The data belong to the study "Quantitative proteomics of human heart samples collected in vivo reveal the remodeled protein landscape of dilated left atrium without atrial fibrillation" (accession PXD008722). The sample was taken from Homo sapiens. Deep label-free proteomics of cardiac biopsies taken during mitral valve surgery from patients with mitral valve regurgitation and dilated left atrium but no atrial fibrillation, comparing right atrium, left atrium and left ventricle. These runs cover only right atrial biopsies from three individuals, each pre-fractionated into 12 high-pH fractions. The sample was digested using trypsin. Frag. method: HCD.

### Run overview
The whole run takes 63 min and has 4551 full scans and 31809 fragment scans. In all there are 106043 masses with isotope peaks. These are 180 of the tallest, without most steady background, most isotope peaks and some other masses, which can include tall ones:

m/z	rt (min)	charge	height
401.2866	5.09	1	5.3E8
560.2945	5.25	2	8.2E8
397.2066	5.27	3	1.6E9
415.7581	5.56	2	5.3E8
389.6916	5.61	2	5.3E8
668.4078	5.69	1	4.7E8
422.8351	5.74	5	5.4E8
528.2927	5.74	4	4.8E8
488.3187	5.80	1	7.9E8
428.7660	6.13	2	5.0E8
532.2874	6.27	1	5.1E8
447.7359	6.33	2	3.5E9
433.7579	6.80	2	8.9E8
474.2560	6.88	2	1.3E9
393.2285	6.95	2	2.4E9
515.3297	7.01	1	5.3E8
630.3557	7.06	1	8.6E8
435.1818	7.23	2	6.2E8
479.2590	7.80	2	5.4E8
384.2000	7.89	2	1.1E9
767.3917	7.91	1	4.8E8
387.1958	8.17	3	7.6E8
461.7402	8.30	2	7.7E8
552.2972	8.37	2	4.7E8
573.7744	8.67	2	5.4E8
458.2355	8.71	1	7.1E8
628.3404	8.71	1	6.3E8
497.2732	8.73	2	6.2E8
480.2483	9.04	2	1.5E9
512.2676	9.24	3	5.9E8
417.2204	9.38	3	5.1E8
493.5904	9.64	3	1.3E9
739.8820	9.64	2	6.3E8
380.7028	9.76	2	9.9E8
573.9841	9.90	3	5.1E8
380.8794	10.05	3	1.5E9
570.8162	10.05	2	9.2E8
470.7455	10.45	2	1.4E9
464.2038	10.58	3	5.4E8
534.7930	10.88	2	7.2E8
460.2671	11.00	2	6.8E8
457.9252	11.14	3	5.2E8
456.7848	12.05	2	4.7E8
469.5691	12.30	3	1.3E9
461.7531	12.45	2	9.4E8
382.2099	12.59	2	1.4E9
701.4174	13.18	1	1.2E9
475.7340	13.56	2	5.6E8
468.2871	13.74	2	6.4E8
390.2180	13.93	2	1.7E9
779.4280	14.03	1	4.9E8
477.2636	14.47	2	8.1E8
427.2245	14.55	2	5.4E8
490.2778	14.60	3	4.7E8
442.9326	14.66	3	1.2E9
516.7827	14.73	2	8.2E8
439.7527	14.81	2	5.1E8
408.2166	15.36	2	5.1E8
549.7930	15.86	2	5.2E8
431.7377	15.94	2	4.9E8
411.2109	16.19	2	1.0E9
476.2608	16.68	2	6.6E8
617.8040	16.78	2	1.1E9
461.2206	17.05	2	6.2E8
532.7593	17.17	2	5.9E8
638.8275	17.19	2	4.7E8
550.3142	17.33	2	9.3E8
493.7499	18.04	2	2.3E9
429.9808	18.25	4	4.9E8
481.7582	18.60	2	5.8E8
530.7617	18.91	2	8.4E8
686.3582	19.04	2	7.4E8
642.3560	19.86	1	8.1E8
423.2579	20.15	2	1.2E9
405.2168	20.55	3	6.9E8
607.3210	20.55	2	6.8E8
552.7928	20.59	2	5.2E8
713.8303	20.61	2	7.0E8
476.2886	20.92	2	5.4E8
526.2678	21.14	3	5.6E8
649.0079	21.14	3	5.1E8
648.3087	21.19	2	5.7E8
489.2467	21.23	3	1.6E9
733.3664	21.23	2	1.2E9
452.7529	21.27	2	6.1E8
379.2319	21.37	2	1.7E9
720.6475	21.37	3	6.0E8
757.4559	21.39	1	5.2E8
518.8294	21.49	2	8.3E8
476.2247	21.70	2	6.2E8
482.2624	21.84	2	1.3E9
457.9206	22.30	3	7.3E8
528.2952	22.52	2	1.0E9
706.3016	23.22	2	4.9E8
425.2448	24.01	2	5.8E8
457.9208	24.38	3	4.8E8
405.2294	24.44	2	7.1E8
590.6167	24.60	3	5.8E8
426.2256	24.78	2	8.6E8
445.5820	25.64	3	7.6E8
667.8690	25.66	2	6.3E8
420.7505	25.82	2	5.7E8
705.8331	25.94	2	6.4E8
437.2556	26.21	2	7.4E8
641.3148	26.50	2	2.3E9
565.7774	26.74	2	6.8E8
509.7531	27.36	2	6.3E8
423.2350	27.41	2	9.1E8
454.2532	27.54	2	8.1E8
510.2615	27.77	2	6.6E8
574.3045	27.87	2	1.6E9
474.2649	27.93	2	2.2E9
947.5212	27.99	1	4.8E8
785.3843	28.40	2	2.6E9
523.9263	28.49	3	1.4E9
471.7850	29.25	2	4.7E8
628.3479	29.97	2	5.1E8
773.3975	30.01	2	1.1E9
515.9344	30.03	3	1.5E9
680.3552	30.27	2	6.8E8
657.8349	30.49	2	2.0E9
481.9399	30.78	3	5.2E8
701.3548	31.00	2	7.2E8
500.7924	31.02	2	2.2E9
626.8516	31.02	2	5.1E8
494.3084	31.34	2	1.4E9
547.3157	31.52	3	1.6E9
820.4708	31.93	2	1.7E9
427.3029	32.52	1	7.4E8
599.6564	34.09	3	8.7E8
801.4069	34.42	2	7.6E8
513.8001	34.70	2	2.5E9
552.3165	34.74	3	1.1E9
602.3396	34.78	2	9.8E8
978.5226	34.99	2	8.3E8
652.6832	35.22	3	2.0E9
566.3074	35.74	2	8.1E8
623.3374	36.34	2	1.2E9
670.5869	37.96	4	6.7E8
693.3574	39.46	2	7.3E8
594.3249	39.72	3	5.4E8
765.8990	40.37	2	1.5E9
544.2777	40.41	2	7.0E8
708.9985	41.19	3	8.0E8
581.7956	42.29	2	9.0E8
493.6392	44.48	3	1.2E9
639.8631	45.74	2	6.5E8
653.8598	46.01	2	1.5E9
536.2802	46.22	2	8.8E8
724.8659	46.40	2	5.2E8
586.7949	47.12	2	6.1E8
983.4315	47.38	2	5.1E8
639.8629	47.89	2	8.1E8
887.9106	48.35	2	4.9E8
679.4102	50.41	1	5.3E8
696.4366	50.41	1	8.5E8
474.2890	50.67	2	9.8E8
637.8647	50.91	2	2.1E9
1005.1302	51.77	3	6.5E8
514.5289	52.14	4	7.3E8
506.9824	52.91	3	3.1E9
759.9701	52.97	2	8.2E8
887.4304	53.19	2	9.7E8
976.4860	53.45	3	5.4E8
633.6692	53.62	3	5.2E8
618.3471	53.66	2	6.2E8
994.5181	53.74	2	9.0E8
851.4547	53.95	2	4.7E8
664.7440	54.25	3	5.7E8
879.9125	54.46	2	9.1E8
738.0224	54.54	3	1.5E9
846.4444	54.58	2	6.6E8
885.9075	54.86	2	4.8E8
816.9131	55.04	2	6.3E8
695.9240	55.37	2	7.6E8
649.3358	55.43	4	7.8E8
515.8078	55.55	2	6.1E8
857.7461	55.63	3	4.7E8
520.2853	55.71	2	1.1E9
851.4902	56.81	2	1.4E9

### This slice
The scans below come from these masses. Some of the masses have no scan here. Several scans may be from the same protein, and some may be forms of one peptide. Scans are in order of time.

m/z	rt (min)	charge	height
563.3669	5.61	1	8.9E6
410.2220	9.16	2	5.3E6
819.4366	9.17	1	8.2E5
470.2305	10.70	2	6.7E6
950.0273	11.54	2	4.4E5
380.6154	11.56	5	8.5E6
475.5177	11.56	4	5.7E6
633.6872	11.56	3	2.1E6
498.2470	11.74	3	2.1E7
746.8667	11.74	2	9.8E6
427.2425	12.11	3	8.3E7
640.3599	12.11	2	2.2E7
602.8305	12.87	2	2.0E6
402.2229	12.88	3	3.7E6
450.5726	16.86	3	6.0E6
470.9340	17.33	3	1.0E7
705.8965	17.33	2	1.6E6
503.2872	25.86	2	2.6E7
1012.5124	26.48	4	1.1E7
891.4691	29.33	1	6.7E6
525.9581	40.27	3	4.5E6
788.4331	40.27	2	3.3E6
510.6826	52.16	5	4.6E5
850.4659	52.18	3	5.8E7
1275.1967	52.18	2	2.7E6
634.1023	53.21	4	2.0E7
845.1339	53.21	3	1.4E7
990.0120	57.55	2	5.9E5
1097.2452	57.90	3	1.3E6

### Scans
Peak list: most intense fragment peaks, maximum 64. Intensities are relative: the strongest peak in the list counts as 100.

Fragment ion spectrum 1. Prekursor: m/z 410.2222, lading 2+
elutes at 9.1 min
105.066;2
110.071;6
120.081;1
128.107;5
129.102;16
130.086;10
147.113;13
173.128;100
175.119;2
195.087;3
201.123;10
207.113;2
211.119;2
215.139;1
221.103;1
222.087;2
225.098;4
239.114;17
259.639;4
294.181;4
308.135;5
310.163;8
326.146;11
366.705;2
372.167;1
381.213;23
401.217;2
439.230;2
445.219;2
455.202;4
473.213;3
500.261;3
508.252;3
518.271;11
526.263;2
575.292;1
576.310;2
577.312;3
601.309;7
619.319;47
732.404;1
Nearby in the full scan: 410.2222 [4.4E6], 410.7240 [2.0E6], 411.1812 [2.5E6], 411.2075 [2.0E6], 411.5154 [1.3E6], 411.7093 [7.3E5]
Fragment assignments: 147.11 is y1, 294.18 is y2, 381.21 is y3, 518.27 is y4, 259.64 is y4++, 619.32 is y5, 310.16 is y5++, 732.40 is y6, 366.71 is y6++, 201.12 is b2, 439.23 is b4, 526.26 is b5, 129.10 is y1-H2O, 130.09 is y1-NH3, 500.26 is y4-H2O, 601.31 is y5-H2O, 508.25 is b5-H2O, 173.13 is a2, 401.22 is parent-H2O++, 211.12 is internal-TH-CO, 215.14 is internal-IT, 221.10 is internal-TH-H2O, 225.10 is internal-HS, 239.11 is internal-TH, 308.14 is internal-THS-H2O, 326.15 is internal-THS, 372.17 is internal-HSF, 473.21 is internal-THSF, 110.07 is imm(H), 120.08 is imm(F)
Sequences that fit:
1. SITHSFK - 90%
2. SLTHSFK - 10%
The I/L forms fit the peaks equally well.

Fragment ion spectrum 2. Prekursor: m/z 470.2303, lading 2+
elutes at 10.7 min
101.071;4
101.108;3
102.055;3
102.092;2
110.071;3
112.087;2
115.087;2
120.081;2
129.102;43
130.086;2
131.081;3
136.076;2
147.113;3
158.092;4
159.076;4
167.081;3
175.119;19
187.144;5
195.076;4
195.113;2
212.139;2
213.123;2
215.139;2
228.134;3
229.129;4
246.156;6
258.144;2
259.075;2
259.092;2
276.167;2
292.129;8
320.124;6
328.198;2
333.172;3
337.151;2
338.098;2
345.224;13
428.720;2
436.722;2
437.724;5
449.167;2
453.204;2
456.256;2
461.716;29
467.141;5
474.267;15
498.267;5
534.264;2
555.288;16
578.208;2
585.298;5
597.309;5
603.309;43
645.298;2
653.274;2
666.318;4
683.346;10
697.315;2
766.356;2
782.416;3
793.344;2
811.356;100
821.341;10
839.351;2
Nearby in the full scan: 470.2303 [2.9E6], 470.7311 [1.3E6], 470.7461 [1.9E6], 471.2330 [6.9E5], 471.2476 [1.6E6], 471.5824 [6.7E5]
Fragment assignments: -
Sequences that fit: unknown
Seems to contain ions of: SAVQGPPER, charge 2, m/z 470.75; its peaks: 159.08 is b2, 175.12 is y1, 258.14 is b3, 498.27 is y4, 555.29 is y5, 683.35 is y6, 782.42 is y7

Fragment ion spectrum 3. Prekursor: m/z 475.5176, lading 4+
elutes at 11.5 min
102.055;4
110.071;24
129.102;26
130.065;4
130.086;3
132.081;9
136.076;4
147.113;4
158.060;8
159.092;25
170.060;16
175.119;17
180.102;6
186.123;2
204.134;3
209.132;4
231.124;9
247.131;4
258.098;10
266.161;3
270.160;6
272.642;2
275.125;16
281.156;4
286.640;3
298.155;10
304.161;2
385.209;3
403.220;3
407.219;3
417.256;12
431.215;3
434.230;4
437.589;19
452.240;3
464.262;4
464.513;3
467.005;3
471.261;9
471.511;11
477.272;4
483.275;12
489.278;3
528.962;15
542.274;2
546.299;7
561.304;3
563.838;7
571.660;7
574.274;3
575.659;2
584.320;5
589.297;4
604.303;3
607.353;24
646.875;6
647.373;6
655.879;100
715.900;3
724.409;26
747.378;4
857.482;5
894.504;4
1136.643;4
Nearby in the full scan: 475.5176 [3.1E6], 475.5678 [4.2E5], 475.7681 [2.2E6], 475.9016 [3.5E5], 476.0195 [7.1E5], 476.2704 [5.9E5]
Fragment assignments: 175.12 is y1, 417.26 is y4, 209.13 is y4++, 546.30 is y5, 857.48 is y8, 563.84 is y10++, 607.35 is y11++, 655.88 is y12++, 437.59 is y12+++, 724.41 is y13++, 483.28 is y13+++, 528.96 is y14+++, 571.66 is y15+++, 452.24 is b3, 589.30 is b4, 646.88 is y12-H2O++, 647.37 is y12-NH3++, 715.90 is y13-NH3++, 298.16 is b2-NH3, 434.23 is b3-H2O, 286.64 is b4-NH3++, 561.30 is b9-H2O++, 471.26 is parent-NH3++++, 186.12 is internal-GK, 247.13 is internal-HH-CO, 266.16 is internal-KH, 275.13 is internal-HH, 403.22 is internal-KHH, 102.06 is imm(E), 110.07 is imm(H), 159.09 is imm(W), 471.51 is parent-NH3++++ 13C
Sequences that fit:
1. WKHHPSIRPTLEGGKR - 99%

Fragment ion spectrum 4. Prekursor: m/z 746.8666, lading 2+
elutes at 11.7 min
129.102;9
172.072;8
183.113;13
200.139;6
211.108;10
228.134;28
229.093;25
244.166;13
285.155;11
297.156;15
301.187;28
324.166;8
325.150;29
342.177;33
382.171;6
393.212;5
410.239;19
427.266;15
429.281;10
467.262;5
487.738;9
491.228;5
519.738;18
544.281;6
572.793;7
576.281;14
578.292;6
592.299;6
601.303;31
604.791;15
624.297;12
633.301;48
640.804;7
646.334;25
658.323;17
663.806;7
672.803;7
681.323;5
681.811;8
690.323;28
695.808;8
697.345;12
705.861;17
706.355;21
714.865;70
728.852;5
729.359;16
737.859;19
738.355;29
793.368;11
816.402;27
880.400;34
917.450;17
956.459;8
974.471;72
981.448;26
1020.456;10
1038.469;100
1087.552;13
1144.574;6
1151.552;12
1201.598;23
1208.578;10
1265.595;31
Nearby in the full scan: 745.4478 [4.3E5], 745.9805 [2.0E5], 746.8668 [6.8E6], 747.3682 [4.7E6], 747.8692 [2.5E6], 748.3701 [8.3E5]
Fragment assignments: 244.17 is y2, 301.19 is y3, 429.28 is y4, 646.33 is y6, 793.37 is y7, 880.40 is y8, 981.45 is y9, 491.23 is y9++, 1038.47 is y10, 519.74 is y10++, 1151.55 is y11, 576.28 is y11++, 1208.58 is y12, 604.79 is y12++, 1265.60 is y13, 633.30 is y13++, 690.32 is y14++, 228.13 is b2, 285.16 is b3, 342.18 is b4, 129.10 is y1-H2O, 816.40 is y8-CH4SO, 917.45 is y9-CH4SO, 974.47 is y10-CH4SO, 1020.46 is y10-H2O, 487.74 is y10-CH4SO++, 1087.55 is y11-CH4SO, 544.28 is y11-CH4SO++, 1144.57 is y12-CH4SO, 572.79 is y12-CH4SO++, 1201.60 is y13-CH4SO, 601.30 is y13-CH4SO++, 624.30 is y13-H2O++, 658.32 is y14-CH4SO++, 681.32 is y14-H2O++, 681.81 is y14-NH3++, 211.11 is b2-NH3, 324.17 is b4-H2O, 325.15 is b4-NH3, 200.14 is a2, 714.87 is parent-CH4SO++, 737.86 is parent-H2O++, 738.36 is parent-NH3++, 172.07 is internal-NG, 229.09 is internal-NGG
Sequences that fit:
1. LNGGLGTSM[Oxidation]GC[Carbamidomethyl]KGPK - 99%

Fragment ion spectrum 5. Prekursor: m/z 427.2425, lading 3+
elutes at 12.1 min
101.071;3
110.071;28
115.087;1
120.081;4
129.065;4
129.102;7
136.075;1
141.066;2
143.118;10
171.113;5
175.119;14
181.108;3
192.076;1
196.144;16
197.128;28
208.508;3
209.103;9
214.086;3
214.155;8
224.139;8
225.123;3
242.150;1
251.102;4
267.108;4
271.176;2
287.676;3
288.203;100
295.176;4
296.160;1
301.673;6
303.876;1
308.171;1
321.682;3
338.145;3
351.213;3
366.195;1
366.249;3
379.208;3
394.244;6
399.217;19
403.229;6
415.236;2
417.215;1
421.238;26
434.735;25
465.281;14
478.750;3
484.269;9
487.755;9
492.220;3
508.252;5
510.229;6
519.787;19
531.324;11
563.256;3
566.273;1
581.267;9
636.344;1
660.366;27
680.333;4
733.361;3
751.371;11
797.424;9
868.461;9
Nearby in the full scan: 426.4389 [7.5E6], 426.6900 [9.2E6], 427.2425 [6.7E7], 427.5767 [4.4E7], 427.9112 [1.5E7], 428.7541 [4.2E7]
Fragment assignments: 175.12 is y1, 288.20 is y2, 403.23 is y3, 531.32 is y4, 660.37 is y5, 797.42 is y6, 399.22 is y6++, 868.46 is y7, 434.74 is y7++, 484.27 is y8++, 519.79 is y9++, 242.15 is b2, 271.18 is y2-NH3, 321.68 is y5-H2O++, 224.14 is b2-H2O, 225.12 is b2-NH3, 295.18 is b3-H2O, 296.16 is b3-NH3, 394.24 is b4-H2O, 465.28 is b5-H2O, 301.67 is b6-H2O++, 366.20 is b7-H2O++, 487.76 is b9-H2O++, 101.07 is a1, 214.16 is a2, 421.24 is parent-H2O+++, 143.12 is internal-AV-CO, 171.11 is internal-AV, 181.11 is internal-AH-CO, 209.10 is internal-AH, 267.11 is internal-HE, 308.17 is internal-VAH, 338.15 is internal-AHE, 379.21 is internal-AVAH, 510.23 is internal-HEKD, 110.07 is imm(H)
Sequences that fit:
1. QLAVAHEKDIR - 99%

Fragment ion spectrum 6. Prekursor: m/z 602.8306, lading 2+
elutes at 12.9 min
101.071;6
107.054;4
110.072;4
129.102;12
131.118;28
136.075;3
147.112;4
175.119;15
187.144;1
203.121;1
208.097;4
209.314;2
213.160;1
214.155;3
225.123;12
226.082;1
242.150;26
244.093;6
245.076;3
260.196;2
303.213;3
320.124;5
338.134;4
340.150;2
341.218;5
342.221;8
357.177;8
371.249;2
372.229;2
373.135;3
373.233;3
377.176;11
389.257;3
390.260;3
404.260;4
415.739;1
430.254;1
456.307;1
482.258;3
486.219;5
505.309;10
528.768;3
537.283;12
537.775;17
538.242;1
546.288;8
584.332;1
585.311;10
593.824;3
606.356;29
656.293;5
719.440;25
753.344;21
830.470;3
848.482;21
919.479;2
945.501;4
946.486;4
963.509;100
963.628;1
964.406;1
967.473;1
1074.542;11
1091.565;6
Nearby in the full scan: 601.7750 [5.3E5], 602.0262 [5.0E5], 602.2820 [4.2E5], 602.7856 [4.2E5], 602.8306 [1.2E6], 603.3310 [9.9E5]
Fragment assignments: 175.12 is y1, 303.21 is y2, 404.26 is y3, 505.31 is y4, 606.36 is y5, 719.44 is y6, 848.48 is y7, 963.51 is y8, 482.26 is y8++, 1091.57 is y9, 546.29 is y9++, 242.15 is b2, 357.18 is b3, 486.22 is b4, 830.47 is y7-H2O, 415.74 is y7-H2O++, 945.50 is y8-H2O, 946.49 is y8-NH3, 1074.54 is y9-NH3, 537.28 is y9-H2O++, 537.78 is y9-NH3++, 225.12 is b2-NH3, 340.15 is b3-NH3, 214.16 is a2, 593.82 is parent-H2O++, 244.09 is internal-QD, 245.08 is internal-DE, 373.14 is internal-QDE, 101.07 is imm(Q)
Sequences that fit:
1. LQDELTTTKR - 99%

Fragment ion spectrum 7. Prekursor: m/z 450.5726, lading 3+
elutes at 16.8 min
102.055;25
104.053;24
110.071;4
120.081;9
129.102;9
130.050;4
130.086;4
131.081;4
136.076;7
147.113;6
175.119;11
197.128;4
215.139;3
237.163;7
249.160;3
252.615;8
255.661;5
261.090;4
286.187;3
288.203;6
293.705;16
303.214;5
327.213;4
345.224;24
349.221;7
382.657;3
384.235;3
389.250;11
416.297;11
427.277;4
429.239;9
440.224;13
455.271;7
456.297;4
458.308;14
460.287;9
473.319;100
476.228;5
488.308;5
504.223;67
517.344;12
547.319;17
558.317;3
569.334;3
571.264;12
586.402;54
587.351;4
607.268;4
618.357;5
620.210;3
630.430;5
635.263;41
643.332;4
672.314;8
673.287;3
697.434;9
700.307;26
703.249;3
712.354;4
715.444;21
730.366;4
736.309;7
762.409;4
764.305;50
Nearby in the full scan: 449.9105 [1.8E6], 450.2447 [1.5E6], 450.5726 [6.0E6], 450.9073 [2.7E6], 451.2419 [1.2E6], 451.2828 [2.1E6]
Fragment assignments: 147.11 is y1, 303.21 is y2, 416.30 is y3, 473.32 is y4, 237.16 is y4++, 586.40 is y5, 293.71 is y5++, 715.44 is y6, 504.22 is b4, 252.62 is b4++, 635.26 is b5, 764.31 is b6, 382.66 is b6++, 129.10 is y1-H2O, 130.09 is y1-NH3, 286.19 is y2-NH3, 456.30 is y4-NH3, 697.43 is y6-H2O, 349.22 is y6-H2O++, 440.22 is b4-CH4SO, 571.26 is b5-CH4SO, 700.31 is b6-CH4SO, 476.23 is a4, 607.27 is a5, 736.31 is a6, 429.24 is parent-CH4SO+++, 261.09 is internal-EM, 327.21 is internal-GLR, 102.06 is imm(E), 104.05 is imm(M)
Sequences that fit:
1. M[Oxidation]RAEMELGLRK - 99%

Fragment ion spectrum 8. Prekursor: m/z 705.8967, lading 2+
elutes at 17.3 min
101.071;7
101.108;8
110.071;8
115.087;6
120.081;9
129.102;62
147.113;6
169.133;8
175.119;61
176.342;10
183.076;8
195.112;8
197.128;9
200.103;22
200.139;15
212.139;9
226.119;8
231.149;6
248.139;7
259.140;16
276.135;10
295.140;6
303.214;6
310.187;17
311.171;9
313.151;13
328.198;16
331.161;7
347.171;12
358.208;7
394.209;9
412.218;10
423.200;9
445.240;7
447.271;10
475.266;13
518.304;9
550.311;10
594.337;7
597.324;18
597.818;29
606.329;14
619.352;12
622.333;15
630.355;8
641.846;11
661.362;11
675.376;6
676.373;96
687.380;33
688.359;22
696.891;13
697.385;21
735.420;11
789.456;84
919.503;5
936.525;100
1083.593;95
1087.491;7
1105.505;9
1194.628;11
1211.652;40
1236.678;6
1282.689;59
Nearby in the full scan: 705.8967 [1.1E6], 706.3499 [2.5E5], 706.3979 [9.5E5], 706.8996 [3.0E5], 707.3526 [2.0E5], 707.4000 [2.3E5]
Fragment assignments: 175.12 is y1, 303.21 is y2, 518.30 is y4, 619.35 is y5, 676.37 is y6, 789.46 is y7, 936.53 is y8, 1083.59 is y9, 1211.65 is y10, 606.33 is y10++, 1282.69 is y11, 641.85 is y11++, 200.14 is b2, 328.20 is b3, 475.27 is b4, 622.33 is b5, 735.42 is b6, 1236.68 is b11, 919.50 is y8-NH3, 1194.63 is y10-NH3, 597.32 is y10-H2O++, 597.82 is y10-NH3++, 310.19 is b3-H2O, 311.17 is b3-NH3, 101.11 is a1, 447.27 is a4, 594.34 is a5, 696.89 is parent-H2O++, 697.39 is parent-NH3++, 200.10 is internal-AQ, 248.14 is internal-QF-CO, 276.14 is internal-QF, 347.17 is internal-AQF, 423.20 is internal-QFF, 445.24 is internal-TTNK, 101.07 is imm(Q), 120.08 is imm(F)
Sequences that fit:
1. KAQFFLGTTNKR - 99%

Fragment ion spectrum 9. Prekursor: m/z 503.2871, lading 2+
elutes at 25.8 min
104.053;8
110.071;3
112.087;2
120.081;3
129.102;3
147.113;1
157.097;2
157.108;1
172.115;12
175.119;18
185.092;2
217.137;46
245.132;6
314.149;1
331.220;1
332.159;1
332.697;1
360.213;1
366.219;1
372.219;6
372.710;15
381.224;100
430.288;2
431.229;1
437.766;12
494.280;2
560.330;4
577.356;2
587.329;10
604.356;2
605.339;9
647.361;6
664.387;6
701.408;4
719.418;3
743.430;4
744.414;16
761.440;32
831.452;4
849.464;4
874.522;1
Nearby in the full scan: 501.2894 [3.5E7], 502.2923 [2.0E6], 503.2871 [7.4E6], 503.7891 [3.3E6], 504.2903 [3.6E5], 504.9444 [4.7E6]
Fragment assignments: 175.12 is y1, 331.22 is y2, 430.29 is y3, 577.36 is y4, 664.39 is y5, 332.70 is y5++, 761.44 is y6, 381.22 is y6++, 874.52 is y7, 437.77 is y7++, 245.13 is b2, 831.45 is b7, 157.11 is y1-H2O, 560.33 is y4-NH3, 647.36 is y5-NH3, 743.43 is y6-H2O, 744.41 is y6-NH3, 372.22 is y6-H2O++, 372.71 is y6-NH3++, 217.14 is a2, 494.28 is parent-H2O++, 157.10 is internal-PS-CO, 185.09 is internal-PS, 314.15 is internal-PSF-H2O, 332.16 is internal-PSF, 431.23 is internal-PSFV, 587.33 is internal-PSFVR, 104.05 is imm(M), 112.09 is imm(R-NH3), 120.08 is imm(F)
Sequences that fit:
1. MLPSFVRR - 99%

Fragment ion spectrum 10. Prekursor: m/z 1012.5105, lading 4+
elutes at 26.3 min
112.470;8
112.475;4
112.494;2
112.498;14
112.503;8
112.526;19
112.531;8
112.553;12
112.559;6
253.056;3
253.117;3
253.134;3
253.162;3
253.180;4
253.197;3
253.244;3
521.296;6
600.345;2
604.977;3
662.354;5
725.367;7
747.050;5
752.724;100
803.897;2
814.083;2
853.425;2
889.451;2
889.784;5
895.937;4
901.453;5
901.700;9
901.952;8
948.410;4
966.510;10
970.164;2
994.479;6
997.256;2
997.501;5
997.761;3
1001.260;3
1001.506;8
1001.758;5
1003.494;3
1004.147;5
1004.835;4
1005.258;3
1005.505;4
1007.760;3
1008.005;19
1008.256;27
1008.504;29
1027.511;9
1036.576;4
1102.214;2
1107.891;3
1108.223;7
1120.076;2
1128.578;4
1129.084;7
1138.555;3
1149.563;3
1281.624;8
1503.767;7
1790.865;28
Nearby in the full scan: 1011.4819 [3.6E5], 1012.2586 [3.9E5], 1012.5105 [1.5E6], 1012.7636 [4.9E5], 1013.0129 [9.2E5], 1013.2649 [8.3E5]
Fragment assignments: 725.37 is y7, 853.43 is y8, 966.51 is y9, 1138.56 is y11, 803.90 is y15++, 1790.87 is y17, 895.94 is y17++, 1004.15 is y27+++, 1149.56 is y31+++, 600.35 is b5, 1036.58 is b9, 1128.58 is b19++, 752.72 is b19+++, 814.08 is b21+++, 889.45 is b23+++, 970.16 is b25+++, 1027.51 is b27+++, 1107.89 is b29+++, 1120.08 is b19-NH3++, 1007.76 is parent-H2O++++, 1008.01 is parent-NH3++++, 889.78 is b23+++ 13C, 1008.26 is parent-NH3++++ 13C, 1008.50 is parent-NH3++++ 13C2, 1108.22 is b29+++ 13C, 1129.08 is b19++ 13C
Sequences that fit:
1. VKTDRPLPENPYHSRPRPDPSPEIEGDLQPATHGSR at M+1 - 25%
2. VKTDRPLPEN[Deamidated]PYHSRPRPDPSPEIEGDLQPATHGSR - 15%

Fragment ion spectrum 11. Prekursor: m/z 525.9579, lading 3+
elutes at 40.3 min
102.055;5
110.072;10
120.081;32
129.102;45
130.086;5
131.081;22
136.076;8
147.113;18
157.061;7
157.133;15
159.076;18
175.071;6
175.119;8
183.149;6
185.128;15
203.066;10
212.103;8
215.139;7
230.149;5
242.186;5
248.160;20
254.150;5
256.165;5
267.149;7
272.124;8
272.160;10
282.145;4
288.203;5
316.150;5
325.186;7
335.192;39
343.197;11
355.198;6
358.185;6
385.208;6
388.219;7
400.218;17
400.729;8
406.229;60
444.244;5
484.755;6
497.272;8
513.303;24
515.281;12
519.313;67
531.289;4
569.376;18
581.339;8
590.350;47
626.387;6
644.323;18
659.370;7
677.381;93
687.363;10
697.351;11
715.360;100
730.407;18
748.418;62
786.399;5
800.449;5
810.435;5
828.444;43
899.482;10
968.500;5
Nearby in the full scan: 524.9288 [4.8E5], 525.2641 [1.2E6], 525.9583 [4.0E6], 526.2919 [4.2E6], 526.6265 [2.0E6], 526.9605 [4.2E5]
Fragment assignments: 147.11 is y1, 248.16 is y2, 335.19 is y3, 406.23 is y4, 519.31 is y5, 590.35 is y6, 677.38 is y7, 748.42 is y8, 531.29 is y11++, 203.07 is b2, 316.15 is b3, 444.24 is b4, 515.28 is b5, 644.32 is b6, 715.36 is b7, 358.19 is b7++, 828.44 is b8, 899.48 is b9, 129.10 is y1-H2O, 130.09 is y1-NH3, 230.15 is y2-H2O, 388.22 is y4-H2O, 659.37 is y7-H2O, 730.41 is y8-H2O, 497.27 is b5-H2O, 697.35 is b7-H2O, 810.44 is b8-H2O, 968.50 is b10-H2O, 484.76 is b10-H2O++, 175.07 is a2, 687.36 is a7, 800.45 is a8, 131.08 is internal-AS-CO, 157.13 is internal-AL-CO, 159.08 is internal-AS, 185.13 is internal-AL, 242.19 is internal-LK, 254.15 is internal-LAS-H2O, 256.17 is internal-ALA, 272.12 is internal-AEA, 272.16 is internal-LAS, 343.20 is internal-ALAS, 385.21 is internal-AEAL, 400.22 is internal-KAEA, 102.06 is imm(E)
Sequences that fit:
1. SDLKAEALASAIASTK - 99%

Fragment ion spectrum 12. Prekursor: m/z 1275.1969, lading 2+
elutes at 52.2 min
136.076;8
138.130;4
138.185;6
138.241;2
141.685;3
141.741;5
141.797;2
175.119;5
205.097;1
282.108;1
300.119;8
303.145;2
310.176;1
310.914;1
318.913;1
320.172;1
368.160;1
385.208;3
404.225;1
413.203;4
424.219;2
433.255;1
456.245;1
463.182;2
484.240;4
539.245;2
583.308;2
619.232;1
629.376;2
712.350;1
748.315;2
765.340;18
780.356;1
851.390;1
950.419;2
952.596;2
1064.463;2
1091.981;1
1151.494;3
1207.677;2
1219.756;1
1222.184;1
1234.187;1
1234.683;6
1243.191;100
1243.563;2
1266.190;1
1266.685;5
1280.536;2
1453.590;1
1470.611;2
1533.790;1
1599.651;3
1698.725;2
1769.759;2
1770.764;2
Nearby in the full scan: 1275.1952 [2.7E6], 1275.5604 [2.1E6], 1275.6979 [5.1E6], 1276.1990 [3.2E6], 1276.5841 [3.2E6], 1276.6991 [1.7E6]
Fragment assignments: 175.12 is y1, 320.17 is b2, 433.26 is b3, 629.38 is b5, 952.60 is b8, 1219.76 is b11, 1533.79 is y14-CH4SO, 303.15 is b2-NH3, 1243.19 is parent-CH4SO++, 1266.19 is parent-H2O++, 1266.69 is parent-NH3++, 136.08 is imm(Y)
Sequences that fit:
1. YRIPVPILPGLPM[Oxidation]NNHGNYIVR - 90%

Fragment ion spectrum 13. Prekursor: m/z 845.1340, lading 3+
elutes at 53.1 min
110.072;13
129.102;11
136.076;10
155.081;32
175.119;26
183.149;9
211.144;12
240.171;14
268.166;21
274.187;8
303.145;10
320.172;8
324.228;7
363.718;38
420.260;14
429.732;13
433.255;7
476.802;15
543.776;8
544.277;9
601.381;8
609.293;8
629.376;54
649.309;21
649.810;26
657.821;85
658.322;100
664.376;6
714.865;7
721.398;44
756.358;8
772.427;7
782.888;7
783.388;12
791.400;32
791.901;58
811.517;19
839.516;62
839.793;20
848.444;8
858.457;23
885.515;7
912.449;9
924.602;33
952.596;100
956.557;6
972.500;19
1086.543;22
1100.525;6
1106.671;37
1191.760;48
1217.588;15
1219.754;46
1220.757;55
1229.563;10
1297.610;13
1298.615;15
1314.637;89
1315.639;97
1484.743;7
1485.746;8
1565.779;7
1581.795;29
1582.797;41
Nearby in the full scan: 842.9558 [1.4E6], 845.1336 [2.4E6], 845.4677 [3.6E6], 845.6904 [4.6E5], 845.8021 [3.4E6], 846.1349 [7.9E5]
Relative to scan 12, the neutral mass is about 16.00 Da lighter. Shared peaks include that scan's b2, b3, b5, b8, b11 and y1.
Fragment assignments: 175.12 is y1, 274.19 is y2, 664.38 is y5, 721.40 is y6, 858.46 is y7, 429.73 is y7++, 972.50 is y8, 1086.54 is y9, 543.78 is y9++, 1217.59 is y10, 609.29 is y10++, 1314.64 is y11, 657.82 is y11++, 1484.74 is y13, 1581.80 is y14, 791.40 is y14++, 320.17 is b2, 433.26 is b3, 629.38 is b5, 363.72 is b6++, 839.52 is b7, 420.26 is b7++, 952.60 is b8, 476.80 is b8++, 1106.67 is b10, 1219.75 is b11, 1297.61 is y11-NH3, 649.31 is y11-NH3++, 782.89 is y14-NH3++, 303.15 is b2-NH3, 601.38 is b11-H2O++, 811.52 is a7, 924.60 is a8, 1191.76 is a11, 155.08 is internal-PG, 183.15 is internal-IP-CO, 211.14 is internal-IP, 268.17 is internal-LPG, 324.23 is internal-PIL, 110.07 is imm(H), 136.08 is imm(Y), 544.28 is y9++ 13C, 649.81 is y11-NH3++ 13C, 658.32 is y11++ 13C, 783.39 is y14-NH3++ 13C, 791.90 is y14++ 13C, 1220.76 is b11 13C, 1298.62 is y11-NH3 13C, 1315.64 is y11 13C, 1485.75 is y13 13C, 1582.80 is y14 13C
Sequences that fit:
1. YRIPVPILPGLPMNNHGNYIVR - 99%

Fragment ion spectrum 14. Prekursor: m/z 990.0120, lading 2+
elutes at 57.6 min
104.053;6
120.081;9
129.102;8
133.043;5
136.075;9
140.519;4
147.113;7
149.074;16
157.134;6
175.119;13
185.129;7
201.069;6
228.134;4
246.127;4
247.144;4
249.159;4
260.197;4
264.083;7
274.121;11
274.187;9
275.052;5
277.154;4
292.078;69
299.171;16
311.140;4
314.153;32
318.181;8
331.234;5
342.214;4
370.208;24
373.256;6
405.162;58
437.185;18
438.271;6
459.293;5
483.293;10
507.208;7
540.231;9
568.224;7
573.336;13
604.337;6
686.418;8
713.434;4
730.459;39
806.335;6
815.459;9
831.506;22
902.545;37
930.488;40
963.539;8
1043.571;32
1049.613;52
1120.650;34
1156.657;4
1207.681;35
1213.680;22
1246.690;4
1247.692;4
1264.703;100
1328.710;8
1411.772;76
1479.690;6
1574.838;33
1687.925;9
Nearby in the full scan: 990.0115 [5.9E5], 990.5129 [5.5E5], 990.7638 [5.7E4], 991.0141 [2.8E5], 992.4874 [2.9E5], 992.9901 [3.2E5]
Fragment assignments: -
Sequences that fit: unknown

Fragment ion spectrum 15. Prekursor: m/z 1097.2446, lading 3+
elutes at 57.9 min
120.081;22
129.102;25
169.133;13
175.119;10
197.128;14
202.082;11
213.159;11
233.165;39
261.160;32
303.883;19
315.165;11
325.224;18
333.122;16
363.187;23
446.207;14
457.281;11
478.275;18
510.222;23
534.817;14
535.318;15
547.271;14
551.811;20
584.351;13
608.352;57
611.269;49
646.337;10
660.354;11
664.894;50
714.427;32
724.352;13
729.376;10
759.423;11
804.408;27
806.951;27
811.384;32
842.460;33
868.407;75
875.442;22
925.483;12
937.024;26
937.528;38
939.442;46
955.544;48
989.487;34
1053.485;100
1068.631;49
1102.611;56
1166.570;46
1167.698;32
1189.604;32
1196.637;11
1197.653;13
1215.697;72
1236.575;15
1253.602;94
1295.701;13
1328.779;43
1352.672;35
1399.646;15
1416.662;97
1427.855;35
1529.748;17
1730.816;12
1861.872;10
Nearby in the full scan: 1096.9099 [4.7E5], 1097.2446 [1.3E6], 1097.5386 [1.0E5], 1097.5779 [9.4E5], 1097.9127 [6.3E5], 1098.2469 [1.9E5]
Fragment assignments: 363.19 is y3, 510.22 is y4, 611.27 is y5, 724.35 is y6, 811.38 is y7, 868.41 is y8, 939.44 is y9, 1053.49 is y10, 1166.57 is y11, 1253.60 is y12, 1416.66 is y13, 1529.75 is y14, 1730.82 is y16, 1861.87 is y17, 1352.67 is y25++, 261.16 is b2, 457.28 is b4, 1102.61 is b10, 551.81 is b10++, 1215.70 is b11, 608.35 is b11++, 1328.78 is b12, 664.89 is b12++, 1427.86 is b13, 714.43 is b13++, 937.02 is b17++, 129.10 is y1-H2O, 547.27 is y5-CH4SO, 660.35 is y6-CH4SO, 804.41 is y8-CH4SO, 875.44 is y9-CH4SO, 989.49 is y10-CH4SO, 1189.60 is y12-CH4SO, 1236.58 is y12-NH3, 1399.65 is y13-NH3, 233.17 is a2, 169.13 is internal-PV-CO, 197.13 is internal-PV, 202.08 is internal-SN, 213.16 is internal-LV, 315.17 is internal-SNL, 325.22 is internal-PVK, 333.12 is internal-MSN, 446.21 is internal-MSNL, 120.08 is imm(F), 937.53 is b17++ 13C
Sequences that fit:
1. FLPVKTTSDLLLVMSNLYSLNAGSLTM[Oxidation]SEK at M+1 - 99%

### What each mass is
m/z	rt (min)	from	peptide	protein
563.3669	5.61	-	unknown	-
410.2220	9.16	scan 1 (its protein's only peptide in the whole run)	SITHSFK	PHYHD1 (or a close relative) (rests on one peptide)
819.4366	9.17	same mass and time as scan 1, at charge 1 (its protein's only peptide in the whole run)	SITHSFK	PHYHD1 (or a close relative) (rests on one peptide)
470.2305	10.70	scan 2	unknown	-
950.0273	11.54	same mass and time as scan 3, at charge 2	WKHHPSIRPTLEGGKR	ETFDH
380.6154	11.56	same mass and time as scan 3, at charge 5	WKHHPSIRPTLEGGKR	ETFDH
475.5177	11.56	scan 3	WKHHPSIRPTLEGGKR	ETFDH
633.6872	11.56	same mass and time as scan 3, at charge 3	WKHHPSIRPTLEGGKR	ETFDH
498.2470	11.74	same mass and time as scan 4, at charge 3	LNGGLGTSM[Oxidation]GC[Carbamidomethyl]KGPK	UGP2
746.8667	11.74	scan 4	LNGGLGTSM[Oxidation]GC[Carbamidomethyl]KGPK	UGP2
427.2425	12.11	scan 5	QLAVAHEKDIR	ETFDH
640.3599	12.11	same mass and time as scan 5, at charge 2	QLAVAHEKDIR	ETFDH
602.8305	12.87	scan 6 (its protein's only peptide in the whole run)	LQDELTTTKR	PPP1R21 (rests on one peptide)
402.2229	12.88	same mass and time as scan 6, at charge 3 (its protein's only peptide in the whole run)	LQDELTTTKR	PPP1R21 (rests on one peptide)
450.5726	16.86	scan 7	M[Oxidation]RAEMELGLRK	HK1
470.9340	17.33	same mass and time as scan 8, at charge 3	KAQFFLGTTNKR	ARMC1
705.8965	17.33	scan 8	KAQFFLGTTNKR	ARMC1
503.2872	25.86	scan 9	MLPSFVRR	HK1
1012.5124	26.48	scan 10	VKTDRPLPENPYHSRPRPDPSPEIEGDLQPATHGSR at M+1 (only a guess)	NDUFA8, if the peptide is right
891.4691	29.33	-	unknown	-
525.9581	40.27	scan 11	SDLKAEALASAIASTK	ARMC1
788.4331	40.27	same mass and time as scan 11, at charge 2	SDLKAEALASAIASTK	ARMC1
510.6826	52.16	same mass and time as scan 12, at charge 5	YRIPVPILPGLPM[Oxidation]NNHGNYIVR	ETFDH
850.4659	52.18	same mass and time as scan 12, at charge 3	YRIPVPILPGLPM[Oxidation]NNHGNYIVR	ETFDH
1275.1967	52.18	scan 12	YRIPVPILPGLPM[Oxidation]NNHGNYIVR	ETFDH
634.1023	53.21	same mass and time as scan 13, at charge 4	YRIPVPILPGLPMNNHGNYIVR	ETFDH
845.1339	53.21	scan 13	YRIPVPILPGLPMNNHGNYIVR	ETFDH
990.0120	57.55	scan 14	unknown	-
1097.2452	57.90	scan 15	FLPVKTTSDLLLVMSNLYSLNAGSLTM[Oxidation]SEK at M+1	UGP2

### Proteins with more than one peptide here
- Scans 3, 5, 12 and 13: 3 peptides of Electron transfer flavoprotein-ubiquinone oxidoreductase, mitochondrial (ETFDH, Q16134). These scans cover residues 89-99, 154-175 and 343-358 of its 617 residues.
- Scans 4 and 15: 2 peptides of UTP--glucose-1-phosphate uridylyltransferase (UGP2, Q16851). These scans cover residues 113-127 and 392-421 of its 508 residues.
- Scans 7 and 9: 2 peptides of Hexokinase-1 (HK1, P19367). These scans cover residues 491-501 and 511-518 of its 917 residues.
- Scans 8 and 11: 2 peptides of Armadillo repeat-containing protein 1 (ARMC1, Q9NVT9). These scans cover residues 130-141 and 189-204 of its 282 residues.